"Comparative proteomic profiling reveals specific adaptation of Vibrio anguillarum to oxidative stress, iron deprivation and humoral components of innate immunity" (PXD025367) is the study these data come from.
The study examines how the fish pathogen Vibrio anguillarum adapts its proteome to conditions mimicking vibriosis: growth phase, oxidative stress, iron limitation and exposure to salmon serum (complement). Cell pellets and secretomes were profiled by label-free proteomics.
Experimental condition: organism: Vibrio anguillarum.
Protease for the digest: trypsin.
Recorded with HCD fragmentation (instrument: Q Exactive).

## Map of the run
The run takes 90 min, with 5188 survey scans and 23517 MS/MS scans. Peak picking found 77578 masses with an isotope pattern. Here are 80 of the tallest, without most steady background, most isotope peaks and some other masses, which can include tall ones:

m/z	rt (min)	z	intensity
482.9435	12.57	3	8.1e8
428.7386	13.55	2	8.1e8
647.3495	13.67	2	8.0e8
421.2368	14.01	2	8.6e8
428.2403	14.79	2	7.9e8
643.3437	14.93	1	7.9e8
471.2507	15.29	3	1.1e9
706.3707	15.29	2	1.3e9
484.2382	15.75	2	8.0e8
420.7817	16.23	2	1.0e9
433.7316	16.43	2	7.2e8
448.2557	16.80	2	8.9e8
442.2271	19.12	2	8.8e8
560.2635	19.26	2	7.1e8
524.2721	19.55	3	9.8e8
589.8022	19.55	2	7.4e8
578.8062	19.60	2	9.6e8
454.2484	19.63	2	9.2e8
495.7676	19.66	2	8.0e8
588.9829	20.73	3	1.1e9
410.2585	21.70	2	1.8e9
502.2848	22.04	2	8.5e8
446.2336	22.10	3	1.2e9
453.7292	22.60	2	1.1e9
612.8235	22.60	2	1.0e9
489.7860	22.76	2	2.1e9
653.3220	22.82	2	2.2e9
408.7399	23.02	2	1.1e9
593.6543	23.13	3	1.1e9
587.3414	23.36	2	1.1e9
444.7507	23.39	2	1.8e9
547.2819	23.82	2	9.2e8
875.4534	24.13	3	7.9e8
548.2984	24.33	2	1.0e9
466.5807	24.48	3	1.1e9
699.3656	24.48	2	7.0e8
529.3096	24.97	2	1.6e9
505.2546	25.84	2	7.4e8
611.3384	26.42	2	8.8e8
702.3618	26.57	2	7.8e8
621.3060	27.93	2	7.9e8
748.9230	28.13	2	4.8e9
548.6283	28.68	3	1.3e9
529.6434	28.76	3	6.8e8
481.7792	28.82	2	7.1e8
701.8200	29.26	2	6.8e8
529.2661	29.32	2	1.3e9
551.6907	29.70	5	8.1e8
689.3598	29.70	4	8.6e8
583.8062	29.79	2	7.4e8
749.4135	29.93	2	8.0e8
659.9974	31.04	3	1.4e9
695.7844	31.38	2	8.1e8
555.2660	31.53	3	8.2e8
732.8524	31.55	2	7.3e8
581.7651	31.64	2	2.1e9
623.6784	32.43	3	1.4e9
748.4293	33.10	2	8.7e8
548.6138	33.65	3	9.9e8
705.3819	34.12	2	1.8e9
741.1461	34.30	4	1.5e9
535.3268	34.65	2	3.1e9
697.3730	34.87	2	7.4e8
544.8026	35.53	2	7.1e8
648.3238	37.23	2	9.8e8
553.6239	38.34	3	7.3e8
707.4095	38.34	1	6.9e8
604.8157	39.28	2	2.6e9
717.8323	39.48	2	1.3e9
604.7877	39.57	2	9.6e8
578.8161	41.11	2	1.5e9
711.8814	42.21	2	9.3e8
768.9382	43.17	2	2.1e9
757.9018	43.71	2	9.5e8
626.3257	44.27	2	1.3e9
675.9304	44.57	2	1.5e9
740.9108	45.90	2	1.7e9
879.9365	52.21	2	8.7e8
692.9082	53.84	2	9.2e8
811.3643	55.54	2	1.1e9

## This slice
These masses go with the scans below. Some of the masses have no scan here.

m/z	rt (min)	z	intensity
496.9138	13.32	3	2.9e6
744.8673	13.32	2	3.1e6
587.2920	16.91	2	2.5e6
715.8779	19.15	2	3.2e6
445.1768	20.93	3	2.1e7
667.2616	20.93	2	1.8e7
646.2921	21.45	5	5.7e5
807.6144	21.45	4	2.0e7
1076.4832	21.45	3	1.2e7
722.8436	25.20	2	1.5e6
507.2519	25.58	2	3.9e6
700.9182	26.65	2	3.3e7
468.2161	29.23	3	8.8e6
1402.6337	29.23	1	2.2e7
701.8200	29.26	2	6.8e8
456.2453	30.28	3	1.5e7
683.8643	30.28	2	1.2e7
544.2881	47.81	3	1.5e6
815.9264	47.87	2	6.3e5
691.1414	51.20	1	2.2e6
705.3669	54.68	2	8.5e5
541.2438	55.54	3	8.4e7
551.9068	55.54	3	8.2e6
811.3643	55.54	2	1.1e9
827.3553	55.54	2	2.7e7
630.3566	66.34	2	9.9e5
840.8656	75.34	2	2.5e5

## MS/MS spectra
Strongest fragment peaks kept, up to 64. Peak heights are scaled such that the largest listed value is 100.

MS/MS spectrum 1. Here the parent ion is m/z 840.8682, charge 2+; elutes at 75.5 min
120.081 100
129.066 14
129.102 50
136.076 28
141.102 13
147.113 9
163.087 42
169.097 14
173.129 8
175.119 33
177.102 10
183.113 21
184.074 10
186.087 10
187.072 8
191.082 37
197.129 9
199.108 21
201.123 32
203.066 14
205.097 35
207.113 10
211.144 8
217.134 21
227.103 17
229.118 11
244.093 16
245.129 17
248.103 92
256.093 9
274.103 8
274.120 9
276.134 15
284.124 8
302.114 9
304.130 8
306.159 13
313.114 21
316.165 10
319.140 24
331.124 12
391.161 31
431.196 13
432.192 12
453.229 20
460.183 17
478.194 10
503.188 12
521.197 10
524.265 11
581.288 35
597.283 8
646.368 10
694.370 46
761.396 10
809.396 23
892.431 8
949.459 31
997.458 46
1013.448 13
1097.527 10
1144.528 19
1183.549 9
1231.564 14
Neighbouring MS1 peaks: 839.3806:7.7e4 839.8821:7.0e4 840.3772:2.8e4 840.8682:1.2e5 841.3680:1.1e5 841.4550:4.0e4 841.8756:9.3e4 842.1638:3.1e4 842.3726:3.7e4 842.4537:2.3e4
Suggested sequence: [Carbamyl]-FGADSFGM[Oxidation]DLGAFMR - probable
Ions assigned:
175.119 → y1
306.159 → y2
453.229 → y3
524.265 → y4
581.288 → y5
694.370 → y6
809.396 → y7
1013.448 → y9
191.082 → b1
248.103 → b2
319.140 → b3
521.197 → b5
892.431 → y8-CH4SO
949.459 → y9-CH4SO
1183.549 → y11-CH4SO
503.188 → b5-H2O
163.087 → a1
129.066 → GA internal
177.102 → FG-CO internal
187.072 → AD internal
201.123 → DL-CO internal
203.066 → DS internal
205.097 → FG internal
229.118 → DL internal
244.093 → GAD internal
256.093 → ADS-H2O internal
274.103 → ADS internal
276.134 → GAF internal
331.124 → GADS internal
120.081 → immonium F

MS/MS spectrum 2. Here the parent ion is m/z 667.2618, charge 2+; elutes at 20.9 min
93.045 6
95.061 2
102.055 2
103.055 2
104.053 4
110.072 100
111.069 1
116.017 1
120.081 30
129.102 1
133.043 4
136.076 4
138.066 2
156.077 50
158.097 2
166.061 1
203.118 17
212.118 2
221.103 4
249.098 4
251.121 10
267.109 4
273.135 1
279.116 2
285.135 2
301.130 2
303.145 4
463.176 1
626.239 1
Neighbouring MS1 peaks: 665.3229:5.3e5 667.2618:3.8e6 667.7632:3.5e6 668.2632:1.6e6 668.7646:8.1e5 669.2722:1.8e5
Suggested sequence: FMEHYYC[Carbamidomethyl]FH - secure
Ions assigned:
156.077 → y1
303.145 → y2
463.176 → y3
626.239 → y4
279.116 → b2
138.066 → y1-H2O
285.135 → y2-H2O
251.121 → a2
249.098 → EH-H2O internal
267.109 → EH internal
273.135 → HY-CO internal
301.130 → HY internal
102.055 → immonium E
104.053 → immonium M
110.072 → immonium H
120.081 → immonium F
133.043 → immonium C(cam)
136.076 → immonium Y

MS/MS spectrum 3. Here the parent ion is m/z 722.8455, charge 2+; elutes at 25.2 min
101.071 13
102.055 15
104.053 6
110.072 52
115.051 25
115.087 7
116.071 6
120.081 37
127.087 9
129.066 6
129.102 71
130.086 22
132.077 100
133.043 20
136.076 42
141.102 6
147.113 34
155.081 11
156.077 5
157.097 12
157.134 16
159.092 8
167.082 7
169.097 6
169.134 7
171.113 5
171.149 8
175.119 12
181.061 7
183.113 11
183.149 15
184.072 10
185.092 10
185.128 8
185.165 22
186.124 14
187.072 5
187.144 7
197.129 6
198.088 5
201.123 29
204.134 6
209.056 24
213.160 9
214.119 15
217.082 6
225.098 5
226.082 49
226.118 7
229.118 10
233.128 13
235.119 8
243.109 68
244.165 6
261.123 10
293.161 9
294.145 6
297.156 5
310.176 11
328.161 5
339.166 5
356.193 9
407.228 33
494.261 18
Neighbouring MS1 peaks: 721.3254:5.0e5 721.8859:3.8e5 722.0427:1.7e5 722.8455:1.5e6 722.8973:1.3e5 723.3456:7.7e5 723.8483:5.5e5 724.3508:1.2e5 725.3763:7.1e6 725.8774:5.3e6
Suggested sequence: NQIDYTCISPYK - secure
Ions assigned:
147.113 → y1
310.176 → y2
407.228 → y3
494.261 → y4
243.109 → b2
356.193 → b3
129.102 → y1-H2O
130.086 → y1-NH3
225.098 → b2-H2O
226.082 → b2-NH3
339.166 → b3-NH3
101.071 → immonium Q
136.076 → immonium Y

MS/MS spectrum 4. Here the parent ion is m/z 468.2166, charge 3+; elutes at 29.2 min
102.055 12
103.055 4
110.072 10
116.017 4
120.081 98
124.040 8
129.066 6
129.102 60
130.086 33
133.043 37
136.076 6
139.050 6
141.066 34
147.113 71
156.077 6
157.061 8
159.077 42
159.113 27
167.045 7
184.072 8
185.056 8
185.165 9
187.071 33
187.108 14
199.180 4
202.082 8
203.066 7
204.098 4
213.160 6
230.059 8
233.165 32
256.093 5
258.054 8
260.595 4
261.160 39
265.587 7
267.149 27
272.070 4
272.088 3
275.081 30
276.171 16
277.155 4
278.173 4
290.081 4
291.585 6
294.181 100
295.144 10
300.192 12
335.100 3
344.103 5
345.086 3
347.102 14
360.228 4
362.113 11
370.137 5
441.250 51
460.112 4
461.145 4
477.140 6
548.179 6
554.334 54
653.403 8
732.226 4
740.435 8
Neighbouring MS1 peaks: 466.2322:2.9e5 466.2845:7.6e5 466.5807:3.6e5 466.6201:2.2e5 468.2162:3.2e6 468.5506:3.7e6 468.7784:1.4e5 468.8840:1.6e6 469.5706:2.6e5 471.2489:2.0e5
Suggested sequence: GEC[Carbamidomethyl]NSDSVLFFK - secure
Ions assigned:
147.113 → y1
294.181 → y2
441.250 → y3
554.334 → y4
653.403 → y5
740.435 → y6
187.071 → b2
347.102 → b3
461.145 → b4
548.179 → b5
129.102 → y1-H2O
130.086 → y1-NH3
276.171 → y2-H2O
277.155 → y2-NH3
732.226 → b7-H2O
159.077 → a2
159.113 → SV-CO internal
184.072 → NS-H2O internal
185.056 → SD-H2O internal
185.165 → VL-CO internal
187.108 → SV internal
202.082 → NS internal
203.066 → SD internal
213.160 → VL internal
233.165 → LF-CO internal
261.160 → LF internal
267.149 → FF-CO internal
272.070 → EC[Carbamidomethyl]-H2O internal
275.081 → C[Carbamidomethyl]N internal
290.081 → EC[Carbamidomethyl] internal
295.144 → FF internal
300.192 → SVL internal
344.103 → C[Carbamidomethyl]NS-H2O internal
360.228 → VLF internal
362.113 → C[Carbamidomethyl]NS internal
477.140 → C[Carbamidomethyl]NSD internal
102.055 → immonium E
120.081 → immonium F
133.043 → immonium C(cam)

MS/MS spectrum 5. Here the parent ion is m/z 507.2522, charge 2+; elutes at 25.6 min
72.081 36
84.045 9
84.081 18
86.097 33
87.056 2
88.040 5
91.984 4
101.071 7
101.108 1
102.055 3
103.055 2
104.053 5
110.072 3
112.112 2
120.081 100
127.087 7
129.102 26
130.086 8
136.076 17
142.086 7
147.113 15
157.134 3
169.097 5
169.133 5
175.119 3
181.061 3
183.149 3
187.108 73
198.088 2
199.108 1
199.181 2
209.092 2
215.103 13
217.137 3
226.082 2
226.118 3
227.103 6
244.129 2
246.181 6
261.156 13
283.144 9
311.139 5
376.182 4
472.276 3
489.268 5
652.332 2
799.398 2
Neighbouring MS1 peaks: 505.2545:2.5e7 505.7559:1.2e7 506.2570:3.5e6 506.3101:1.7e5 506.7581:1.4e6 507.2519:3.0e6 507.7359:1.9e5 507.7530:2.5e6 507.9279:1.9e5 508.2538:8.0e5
Suggested sequence: DVFYLDNK - secure
Ions assigned:
147.113 → y1
261.156 → y2
376.182 → y3
489.268 → y4
652.332 → y5
799.398 → y6
215.103 → b2
129.102 → y1-H2O
130.086 → y1-NH3
244.129 → y2-NH3
88.040 → a1
187.108 → a2
283.144 → FY-CO internal
311.139 → FY internal
72.081 → immonium V
84.081 → immonium K-NH3
86.097 → immonium L/I
87.056 → immonium N
101.108 → immonium K
120.081 → immonium F
136.076 → immonium Y

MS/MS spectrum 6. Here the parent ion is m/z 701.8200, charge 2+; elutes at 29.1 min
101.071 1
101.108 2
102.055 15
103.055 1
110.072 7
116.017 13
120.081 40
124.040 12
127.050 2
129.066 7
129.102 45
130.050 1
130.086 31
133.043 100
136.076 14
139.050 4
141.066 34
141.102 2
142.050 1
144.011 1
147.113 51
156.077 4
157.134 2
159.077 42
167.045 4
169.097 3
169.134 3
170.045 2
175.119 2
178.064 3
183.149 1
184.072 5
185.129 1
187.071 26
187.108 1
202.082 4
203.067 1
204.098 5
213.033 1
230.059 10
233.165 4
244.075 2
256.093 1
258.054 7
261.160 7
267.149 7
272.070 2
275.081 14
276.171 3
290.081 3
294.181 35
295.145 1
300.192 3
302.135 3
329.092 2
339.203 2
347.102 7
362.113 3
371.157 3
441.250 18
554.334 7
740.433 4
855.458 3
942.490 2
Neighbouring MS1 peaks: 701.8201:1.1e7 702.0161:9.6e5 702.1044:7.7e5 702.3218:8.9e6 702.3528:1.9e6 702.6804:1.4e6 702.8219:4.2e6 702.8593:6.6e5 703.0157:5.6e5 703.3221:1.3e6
The same neutral mass as scan 4, in a different charge state and at about the same time. The peaks in common include that scan's b2, b3, y1, y2, y3, y4 and y6.
Suggested sequence: GEC[Carbamidomethyl]NSDSVLFFK - secure
Ions assigned:
147.113 → y1
294.181 → y2
441.250 → y3
554.334 → y4
740.433 → y6
855.458 → y7
942.490 → y8
187.071 → b2
347.102 → b3
129.102 → y1-H2O
130.086 → y1-NH3
276.171 → y2-H2O
329.092 → b3-H2O
159.077 → a2
169.097 → SV-H2O internal
184.072 → NS-H2O internal
187.108 → SV internal
202.082 → NS internal
203.067 → SD internal
233.165 → LF-CO internal
261.160 → LF internal
267.149 → FF-CO internal
272.070 → EC[Carbamidomethyl]-H2O internal
275.081 → C[Carbamidomethyl]N internal
290.081 → EC[Carbamidomethyl] internal
295.145 → FF internal
300.192 → SVL internal
302.135 → DSV internal
362.113 → C[Carbamidomethyl]NS internal
101.108 → immonium K
102.055 → immonium E
120.081 → immonium F
133.043 → immonium C(cam)

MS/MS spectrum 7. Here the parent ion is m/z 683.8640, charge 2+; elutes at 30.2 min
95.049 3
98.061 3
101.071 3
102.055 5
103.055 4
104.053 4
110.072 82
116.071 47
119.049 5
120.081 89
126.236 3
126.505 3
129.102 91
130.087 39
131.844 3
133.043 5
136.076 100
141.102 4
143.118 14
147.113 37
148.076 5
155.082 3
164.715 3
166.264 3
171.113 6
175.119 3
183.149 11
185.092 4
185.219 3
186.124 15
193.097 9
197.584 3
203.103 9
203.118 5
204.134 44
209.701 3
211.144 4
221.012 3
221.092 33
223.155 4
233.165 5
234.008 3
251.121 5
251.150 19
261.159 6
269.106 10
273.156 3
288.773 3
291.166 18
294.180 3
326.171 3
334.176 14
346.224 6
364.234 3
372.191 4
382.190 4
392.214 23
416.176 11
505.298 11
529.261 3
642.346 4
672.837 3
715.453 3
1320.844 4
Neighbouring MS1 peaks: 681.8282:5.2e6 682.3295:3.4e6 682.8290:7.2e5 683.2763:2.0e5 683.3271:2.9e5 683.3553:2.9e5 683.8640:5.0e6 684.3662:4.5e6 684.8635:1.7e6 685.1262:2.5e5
Suggested sequence: YGIFMHLITSGK - secure
Ions assigned:
147.113 → y1
204.134 → y2
291.166 → y3
392.214 → y4
505.298 → y5
221.092 → b2
334.176 → b3
129.102 → y1-H2O
130.087 → y1-NH3
186.124 → y2-H2O
273.156 → y3-H2O
193.097 → a2
143.118 → GI-CO internal
171.113 → GI internal
223.155 → HL-CO internal
233.165 → IF-CO internal
251.150 → HL internal
261.159 → IF internal
269.106 → MH internal
364.234 → HLI internal
382.190 → MHL internal
416.176 → FMH internal
529.261 → IFMH internal
104.053 → immonium M
110.072 → immonium H
120.081 → immonium F
136.076 → immonium Y

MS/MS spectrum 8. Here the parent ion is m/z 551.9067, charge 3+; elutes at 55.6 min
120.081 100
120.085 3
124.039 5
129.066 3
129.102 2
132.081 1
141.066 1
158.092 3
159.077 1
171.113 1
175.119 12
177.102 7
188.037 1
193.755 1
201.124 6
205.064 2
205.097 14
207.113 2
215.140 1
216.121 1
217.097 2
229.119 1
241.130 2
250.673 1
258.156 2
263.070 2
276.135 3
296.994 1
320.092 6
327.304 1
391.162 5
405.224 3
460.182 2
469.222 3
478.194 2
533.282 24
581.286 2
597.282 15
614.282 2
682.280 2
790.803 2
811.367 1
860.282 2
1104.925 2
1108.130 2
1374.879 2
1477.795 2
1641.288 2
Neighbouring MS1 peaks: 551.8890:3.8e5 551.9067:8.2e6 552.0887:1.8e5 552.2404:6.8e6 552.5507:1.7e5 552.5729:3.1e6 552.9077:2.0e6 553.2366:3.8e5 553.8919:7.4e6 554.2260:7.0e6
Suggested sequence: FGADSFGM[Oxidation]DLGAFM[Oxidation]R - secure
Ions assigned:
175.119 → y1
469.222 → y3
597.282 → y5
205.097 → b2
276.135 → b3
391.162 → b4
478.194 → b5
682.280 → b7
158.092 → y1-NH3
258.156 → y2-CH4SO
405.224 → y3-CH4SO
533.282 → y5-CH4SO
460.182 → b5-H2O
177.102 → a2
129.066 → GA internal
171.113 → LG internal
201.124 → DL-CO internal
205.064 → GM[Oxidation] internal
229.119 → DL internal
263.070 → M[Oxidation]D internal
320.092 → GM[Oxidation]D internal
120.081 → immonium F

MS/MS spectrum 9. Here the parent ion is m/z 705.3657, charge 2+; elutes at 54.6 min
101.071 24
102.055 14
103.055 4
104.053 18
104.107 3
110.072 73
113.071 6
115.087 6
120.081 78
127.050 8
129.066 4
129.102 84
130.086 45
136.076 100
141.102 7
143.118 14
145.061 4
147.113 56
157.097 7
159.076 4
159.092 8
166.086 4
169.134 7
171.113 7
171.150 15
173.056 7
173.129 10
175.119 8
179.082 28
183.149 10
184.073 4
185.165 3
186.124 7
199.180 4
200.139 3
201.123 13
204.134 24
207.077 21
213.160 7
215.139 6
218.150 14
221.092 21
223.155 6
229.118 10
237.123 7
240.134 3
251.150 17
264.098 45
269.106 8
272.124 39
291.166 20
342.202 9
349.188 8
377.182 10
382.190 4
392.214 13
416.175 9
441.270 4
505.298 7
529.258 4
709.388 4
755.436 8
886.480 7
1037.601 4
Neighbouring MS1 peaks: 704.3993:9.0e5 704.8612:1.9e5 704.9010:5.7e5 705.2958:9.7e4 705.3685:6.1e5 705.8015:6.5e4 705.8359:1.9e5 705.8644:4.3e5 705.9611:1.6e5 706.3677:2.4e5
Against scan 7, this peptide measures about 43.00 Da heavier. Recurring here: scan 7's y1, y2, y3, y4 and y5. Shifted by that mass: scan 7's b2 to 264.098, b3 to 377.182.
Suggested sequence: [Carbamyl]-YGIFMHLITSGK - probable
Ions assigned:
147.113 → y1
204.134 → y2
291.166 → y3
392.214 → y4
505.298 → y5
755.436 → y7
886.480 → y8
207.077 → b1
264.098 → b2
377.182 → b3
129.102 → y1-H2O
130.086 → y1-NH3
186.124 → y2-H2O
179.082 → a1
349.188 → a3
127.050 → SG-H2O internal
143.118 → GI-CO internal
145.061 → SG internal
171.113 → GI internal
215.139 → IT internal
223.155 → HL-CO internal
251.150 → HL internal
269.106 → MH internal
382.190 → MHL internal
416.175 → FMH internal
529.258 → IFMH internal
104.053 → immonium M
110.072 → immonium H
120.081 → immonium F
136.076 → immonium Y

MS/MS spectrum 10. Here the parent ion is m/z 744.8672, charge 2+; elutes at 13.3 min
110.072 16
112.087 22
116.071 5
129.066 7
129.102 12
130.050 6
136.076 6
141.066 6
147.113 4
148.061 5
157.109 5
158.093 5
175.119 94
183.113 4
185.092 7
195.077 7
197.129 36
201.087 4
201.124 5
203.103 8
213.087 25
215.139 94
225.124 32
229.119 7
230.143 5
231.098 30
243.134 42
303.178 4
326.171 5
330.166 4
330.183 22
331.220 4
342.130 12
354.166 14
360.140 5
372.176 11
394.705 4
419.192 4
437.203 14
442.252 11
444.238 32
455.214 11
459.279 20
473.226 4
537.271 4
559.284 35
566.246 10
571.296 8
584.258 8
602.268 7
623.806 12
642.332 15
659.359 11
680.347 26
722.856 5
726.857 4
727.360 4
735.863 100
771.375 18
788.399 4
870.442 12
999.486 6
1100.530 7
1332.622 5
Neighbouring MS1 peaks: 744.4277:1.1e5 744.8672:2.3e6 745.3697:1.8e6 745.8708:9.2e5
Suggested sequence: ELETEVEAEQRR - secure
Ions assigned:
175.119 → y1
331.220 → y2
459.279 → y3
659.359 → y5
788.399 → y6
394.705 → y6^2+
444.238 → y7^2+
559.284 → y9^2+
623.806 → y10^2+
680.347 → y11^2+
243.134 → b2
372.176 → b3
473.226 → b4
602.268 → b5
157.109 → y1-H2O
158.093 → y1-NH3
442.252 → y3-NH3
571.296 → y4-NH3
642.332 → y5-NH3
771.375 → y6-NH3
870.442 → y7-NH3
999.486 → y8-NH3
1100.530 → y9-NH3
225.124 → b2-H2O
354.166 → b3-H2O
455.214 → b4-H2O
584.258 → b5-H2O
215.139 → a2
735.863 → precursor-H2O^2+
201.087 → EA internal
201.124 → EV-CO internal
203.103 → ET-CO internal
213.087 → ET-H2O internal
229.119 → EV internal
231.098 → ET internal
330.166 → TEV internal
342.130 → ETE-H2O internal
360.140 → ETE internal
112.087 → immonium R-NH3

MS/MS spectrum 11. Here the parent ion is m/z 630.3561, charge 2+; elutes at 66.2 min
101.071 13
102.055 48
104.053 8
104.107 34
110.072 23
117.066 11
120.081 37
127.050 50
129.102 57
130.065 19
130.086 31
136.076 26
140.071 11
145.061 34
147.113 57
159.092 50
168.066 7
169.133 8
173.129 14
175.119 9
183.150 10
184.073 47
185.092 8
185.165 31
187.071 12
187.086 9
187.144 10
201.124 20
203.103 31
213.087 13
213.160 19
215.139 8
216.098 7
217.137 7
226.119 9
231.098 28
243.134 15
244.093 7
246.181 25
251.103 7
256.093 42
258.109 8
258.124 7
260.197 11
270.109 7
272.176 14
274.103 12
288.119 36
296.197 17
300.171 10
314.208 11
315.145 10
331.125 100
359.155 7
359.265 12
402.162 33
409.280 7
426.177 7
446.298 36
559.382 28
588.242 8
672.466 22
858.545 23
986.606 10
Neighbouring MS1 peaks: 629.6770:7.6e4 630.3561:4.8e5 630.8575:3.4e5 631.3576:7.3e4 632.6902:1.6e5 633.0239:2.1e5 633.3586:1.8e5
Suggested sequence: [Carbamyl]-TEGAWILSLVK - probable
Ions assigned:
147.113 → y1
246.181 → y2
359.265 → y3
446.298 → y4
559.382 → y5
672.466 → y6
858.545 → y7
986.606 → y9
145.061 → b1
274.103 → b2
331.125 → b3
402.162 → b4
588.242 → b5
129.102 → y1-H2O
130.086 → y1-NH3
256.093 → b2-H2O
117.066 → a1
258.109 → EGA internal
296.197 → ILS-H2O internal
314.208 → ILS internal
315.145 → GAW internal
102.055 → immonium E
159.092 → immonium W

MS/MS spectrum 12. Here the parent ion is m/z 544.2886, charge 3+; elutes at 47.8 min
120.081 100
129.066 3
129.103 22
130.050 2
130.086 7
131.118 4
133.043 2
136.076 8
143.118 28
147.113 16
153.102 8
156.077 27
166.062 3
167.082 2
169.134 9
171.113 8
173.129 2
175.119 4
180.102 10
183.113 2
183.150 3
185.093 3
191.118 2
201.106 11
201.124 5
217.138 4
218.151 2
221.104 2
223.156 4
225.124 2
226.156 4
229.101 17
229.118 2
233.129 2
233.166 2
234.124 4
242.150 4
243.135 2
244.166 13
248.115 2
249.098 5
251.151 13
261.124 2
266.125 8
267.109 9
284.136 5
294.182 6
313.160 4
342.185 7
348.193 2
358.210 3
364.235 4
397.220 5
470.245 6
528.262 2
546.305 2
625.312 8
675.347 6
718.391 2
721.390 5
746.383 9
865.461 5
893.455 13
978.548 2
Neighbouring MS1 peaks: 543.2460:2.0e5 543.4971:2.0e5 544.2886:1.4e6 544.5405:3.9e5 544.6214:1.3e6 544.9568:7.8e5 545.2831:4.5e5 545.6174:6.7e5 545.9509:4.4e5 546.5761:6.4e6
Suggested sequence: RLEFEAFLPMLQH - secure
Ions assigned:
156.077 → y1
284.136 → y2
397.220 → y3
528.262 → y4
625.312 → y5
313.160 → y5^2+
546.305 → b4
675.347 → b5
746.383 → b6
893.455 → b7
266.125 → y2-H2O
267.109 → y2-NH3
470.245 → y8-NH3^2+
191.118 → b3-H2O^2+
718.391 → a6
865.461 → a7
201.106 → PM-CO internal
225.124 → LE-H2O internal
229.101 → PM internal
242.150 → LQ internal
243.135 → LE internal
342.185 → LPM internal
120.081 → immonium F

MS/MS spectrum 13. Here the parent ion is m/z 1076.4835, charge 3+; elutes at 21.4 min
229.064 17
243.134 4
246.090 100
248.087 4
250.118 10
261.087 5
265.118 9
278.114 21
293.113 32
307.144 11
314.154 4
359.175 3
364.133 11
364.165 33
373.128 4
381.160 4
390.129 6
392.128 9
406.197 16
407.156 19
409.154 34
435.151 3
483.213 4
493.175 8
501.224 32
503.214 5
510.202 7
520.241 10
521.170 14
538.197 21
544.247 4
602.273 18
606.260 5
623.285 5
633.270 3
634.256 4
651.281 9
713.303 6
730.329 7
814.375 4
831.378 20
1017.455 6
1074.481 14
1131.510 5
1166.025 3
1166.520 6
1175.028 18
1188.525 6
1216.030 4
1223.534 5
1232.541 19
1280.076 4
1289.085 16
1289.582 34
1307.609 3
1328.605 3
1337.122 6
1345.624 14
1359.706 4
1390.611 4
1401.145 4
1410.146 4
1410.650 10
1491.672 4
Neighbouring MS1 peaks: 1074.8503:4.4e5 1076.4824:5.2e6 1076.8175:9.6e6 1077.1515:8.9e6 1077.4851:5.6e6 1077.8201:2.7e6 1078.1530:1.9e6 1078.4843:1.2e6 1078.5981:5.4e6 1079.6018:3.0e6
Suggested sequence: MNYELLDSNARPTATC[Carbamidomethyl]TTNGWTQTHGC[Carbamidomethyl]K - secure
Ions assigned:
307.144 → y2
364.165 → y3
501.224 → y4
602.273 → y5
730.329 → y6
831.378 → y7
1017.455 → y8
1074.481 → y9
1188.525 → y10
1390.611 → y12
1131.510 → y20^2+
1175.028 → y21^2+
1232.541 → y22^2+
1289.085 → y23^2+
1345.624 → y24^2+
1410.146 → y25^2+
1491.672 → y26^2+
246.090 → b2
409.154 → b3
538.197 → b4
651.281 → b5
1307.609 → b11
483.213 → y4-H2O
713.303 → y6-NH3
1166.025 → y21-H2O^2+
1166.520 → y21-NH3^2+
1223.534 → y22-H2O^2+
1280.076 → y23-H2O^2+
1337.122 → y24-NH3^2+
1401.145 → y25-H2O^2+
229.064 → b2-NH3
392.128 → b3-NH3
521.170 → b4-NH3
633.270 → b5-H2O
634.256 → b5-NH3
381.160 → a3
510.202 → a4
623.285 → a5
243.134 → EL internal
250.118 → NY-CO internal
265.118 → YE-CO internal
278.114 → NY internal
293.113 → YE internal
406.197 → YEL internal
407.156 → NYE internal
520.241 → NYEL internal
1289.582 → y23^2+ 13C
1410.650 → y25^2+ 13C

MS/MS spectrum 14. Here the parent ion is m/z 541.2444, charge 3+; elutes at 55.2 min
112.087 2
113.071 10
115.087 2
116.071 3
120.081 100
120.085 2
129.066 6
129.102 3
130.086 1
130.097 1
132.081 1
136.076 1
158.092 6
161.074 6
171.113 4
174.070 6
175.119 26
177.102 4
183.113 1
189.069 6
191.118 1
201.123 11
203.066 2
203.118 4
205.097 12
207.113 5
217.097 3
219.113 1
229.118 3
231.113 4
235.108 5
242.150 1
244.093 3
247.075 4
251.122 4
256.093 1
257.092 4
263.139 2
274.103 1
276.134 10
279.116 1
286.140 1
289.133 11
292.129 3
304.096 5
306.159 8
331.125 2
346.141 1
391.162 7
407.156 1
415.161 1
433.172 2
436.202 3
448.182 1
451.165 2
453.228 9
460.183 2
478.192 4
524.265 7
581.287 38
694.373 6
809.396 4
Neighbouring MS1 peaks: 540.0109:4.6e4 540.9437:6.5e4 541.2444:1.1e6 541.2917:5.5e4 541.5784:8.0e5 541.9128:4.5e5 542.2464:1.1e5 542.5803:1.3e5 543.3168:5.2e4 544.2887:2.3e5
Against scan 8, this peptide measures about 31.99 Da lighter. The peaks in common include that scan's b2, b3, b4, b5 and y1.
Suggested sequence: FGADSFGMDLGAFMR - secure
Ions assigned:
175.119 → y1
306.159 → y2
453.228 → y3
524.265 → y4
581.287 → y5
694.373 → y6
809.396 → y7
205.097 → b2
276.134 → b3
391.162 → b4
478.192 → b5
158.092 → y1-NH3
289.133 → y2-NH3
436.202 → y3-NH3
460.183 → b5-H2O
177.102 → a2
129.066 → GA internal
161.074 → GM-CO internal
171.113 → LG internal
189.069 → GM internal
191.118 → AF-CO internal
201.123 → DL-CO internal
203.066 → DS internal
207.113 → SF-CO internal
217.097 → SF-H2O internal
219.113 → AF internal
229.118 → DL internal
235.108 → SF internal
242.150 → LGA internal
244.093 → GAD internal
247.075 → MD internal
251.122 → FM-CO internal
256.093 → ADS-H2O internal
274.103 → ADS internal
279.116 → FM internal
286.140 → DLG internal
292.129 → SFG internal
304.096 → GMD internal
331.125 → GADS internal
407.156 → DSFG internal
451.165 → FGMD internal
112.087 → immonium R-NH3
120.081 → immonium F

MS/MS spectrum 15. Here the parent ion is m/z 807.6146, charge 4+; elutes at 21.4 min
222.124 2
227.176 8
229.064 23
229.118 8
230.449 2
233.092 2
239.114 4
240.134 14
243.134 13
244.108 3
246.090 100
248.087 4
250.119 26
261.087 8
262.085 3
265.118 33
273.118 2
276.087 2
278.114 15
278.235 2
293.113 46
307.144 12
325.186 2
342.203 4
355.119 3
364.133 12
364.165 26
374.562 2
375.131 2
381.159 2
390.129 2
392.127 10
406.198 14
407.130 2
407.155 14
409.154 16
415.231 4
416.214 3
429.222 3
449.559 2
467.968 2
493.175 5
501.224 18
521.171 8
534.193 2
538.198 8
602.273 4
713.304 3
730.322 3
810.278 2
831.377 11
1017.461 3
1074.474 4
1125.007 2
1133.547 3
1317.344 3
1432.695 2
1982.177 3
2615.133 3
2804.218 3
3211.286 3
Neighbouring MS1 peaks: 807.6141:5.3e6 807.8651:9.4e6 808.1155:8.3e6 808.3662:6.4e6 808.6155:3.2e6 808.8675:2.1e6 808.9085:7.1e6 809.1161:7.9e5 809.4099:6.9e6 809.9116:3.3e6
The same neutral mass as scan 13, in a different charge state and at about the same time. Shared peaks include that scan's b4, y2, y3, y4, y5, y7, y8 and y9.
Suggested sequence: MNYELLDSNARPTATC[Carbamidomethyl]TTNGWTQTHGC[Carbamidomethyl]K - probable
Ions assigned:
307.144 → y2
364.165 → y3
501.224 → y4
602.273 → y5
831.377 → y7
1017.461 → y8
1074.474 → y9
246.090 → b2
409.154 → b3
538.198 → b4
713.304 → y6-NH3
229.064 → b2-NH3
392.127 → b3-NH3
521.171 → b4-NH3
381.159 → a3
227.176 → LL internal
229.118 → LD internal
239.114 → TH internal
243.134 → EL internal
244.108 → GW internal
250.119 → NY-CO internal
262.085 → TC[Carbamidomethyl] internal
265.118 → YE-CO internal
273.118 → SNA internal
278.114 → NY internal
293.113 → YE internal
342.203 → LLD internal
355.119 → HGC[Carbamidomethyl] internal
406.198 → YEL internal
407.155 → NYE internal
429.222 → SNAR internal

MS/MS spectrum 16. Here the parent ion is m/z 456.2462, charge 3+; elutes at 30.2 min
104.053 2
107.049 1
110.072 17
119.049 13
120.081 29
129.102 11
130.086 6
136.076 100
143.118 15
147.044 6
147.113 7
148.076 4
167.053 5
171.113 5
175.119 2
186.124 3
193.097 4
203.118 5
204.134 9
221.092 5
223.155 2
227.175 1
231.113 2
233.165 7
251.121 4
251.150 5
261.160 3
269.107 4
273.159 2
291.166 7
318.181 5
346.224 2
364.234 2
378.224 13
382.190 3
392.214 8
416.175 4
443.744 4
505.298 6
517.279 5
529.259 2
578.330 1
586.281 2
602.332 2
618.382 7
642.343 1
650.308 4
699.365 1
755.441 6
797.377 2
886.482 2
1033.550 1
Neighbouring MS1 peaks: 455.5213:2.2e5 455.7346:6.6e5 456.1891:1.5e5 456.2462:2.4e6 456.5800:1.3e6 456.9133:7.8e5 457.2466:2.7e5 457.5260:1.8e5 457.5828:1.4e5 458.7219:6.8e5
Same neutral mass as scan 7, in a different charge state and at about the same time. Recurring here: scan 7's b2, y1, y2, y3, y4 and y5.
Suggested sequence: YGIFMHLITSGK - secure
Ions assigned:
147.113 → y1
204.134 → y2
291.166 → y3
392.214 → y4
505.298 → y5
618.382 → y6
755.441 → y7
378.224 → y7^2+
886.482 → y8
443.744 → y8^2+
1033.550 → y9
517.279 → y9^2+
602.332 → y11^2+
221.092 → b2
129.102 → y1-H2O
130.086 → y1-NH3
186.124 → y2-H2O
273.159 → y3-H2O
193.097 → a2
143.118 → GI-CO internal
171.113 → GI internal
223.155 → HL-CO internal
227.175 → LI internal
233.165 → IF-CO internal
251.150 → HL internal
261.160 → IF internal
269.107 → MH internal
318.181 → GIF internal
364.234 → HLI internal
382.190 → MHL internal
416.175 → FMH internal
529.259 → IFMH internal
104.053 → immonium M
110.072 → immonium H
120.081 → immonium F
136.076 → immonium Y

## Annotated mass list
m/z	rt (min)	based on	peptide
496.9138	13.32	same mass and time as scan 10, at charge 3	ELETEVEAEQRR
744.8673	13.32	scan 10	ELETEVEAEQRR
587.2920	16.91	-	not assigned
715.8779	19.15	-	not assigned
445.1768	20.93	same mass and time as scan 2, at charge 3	FMEHYYC[Carbamidomethyl]FH
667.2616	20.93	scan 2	FMEHYYC[Carbamidomethyl]FH
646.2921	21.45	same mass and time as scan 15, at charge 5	MNYELLDSNARPTATC[Carbamidomethyl]TTNGWTQTHGC[Carbamidomethyl]K
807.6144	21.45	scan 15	MNYELLDSNARPTATC[Carbamidomethyl]TTNGWTQTHGC[Carbamidomethyl]K
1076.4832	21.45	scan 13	MNYELLDSNARPTATC[Carbamidomethyl]TTNGWTQTHGC[Carbamidomethyl]K
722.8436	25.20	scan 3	NQIDYTCISPYK
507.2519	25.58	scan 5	DVFYLDNK
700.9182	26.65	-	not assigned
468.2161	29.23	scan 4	GEC[Carbamidomethyl]NSDSVLFFK
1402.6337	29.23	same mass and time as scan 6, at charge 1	GEC[Carbamidomethyl]NSDSVLFFK
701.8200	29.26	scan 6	GEC[Carbamidomethyl]NSDSVLFFK
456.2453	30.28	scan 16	YGIFMHLITSGK
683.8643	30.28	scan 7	YGIFMHLITSGK
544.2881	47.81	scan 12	RLEFEAFLPMLQH
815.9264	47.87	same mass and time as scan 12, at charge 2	RLEFEAFLPMLQH
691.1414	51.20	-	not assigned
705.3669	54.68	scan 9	[Carbamyl]-YGIFMHLITSGK
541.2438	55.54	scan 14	FGADSFGMDLGAFMR
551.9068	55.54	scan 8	FGADSFGM[Oxidation]DLGAFM[Oxidation]R
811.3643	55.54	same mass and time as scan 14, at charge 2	FGADSFGMDLGAFMR
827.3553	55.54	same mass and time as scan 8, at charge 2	FGADSFGM[Oxidation]DLGAFM[Oxidation]R
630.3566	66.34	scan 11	[Carbamyl]-TEGAWILSLVK
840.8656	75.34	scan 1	[Carbamyl]-FGADSFGM[Oxidation]DLGAFMR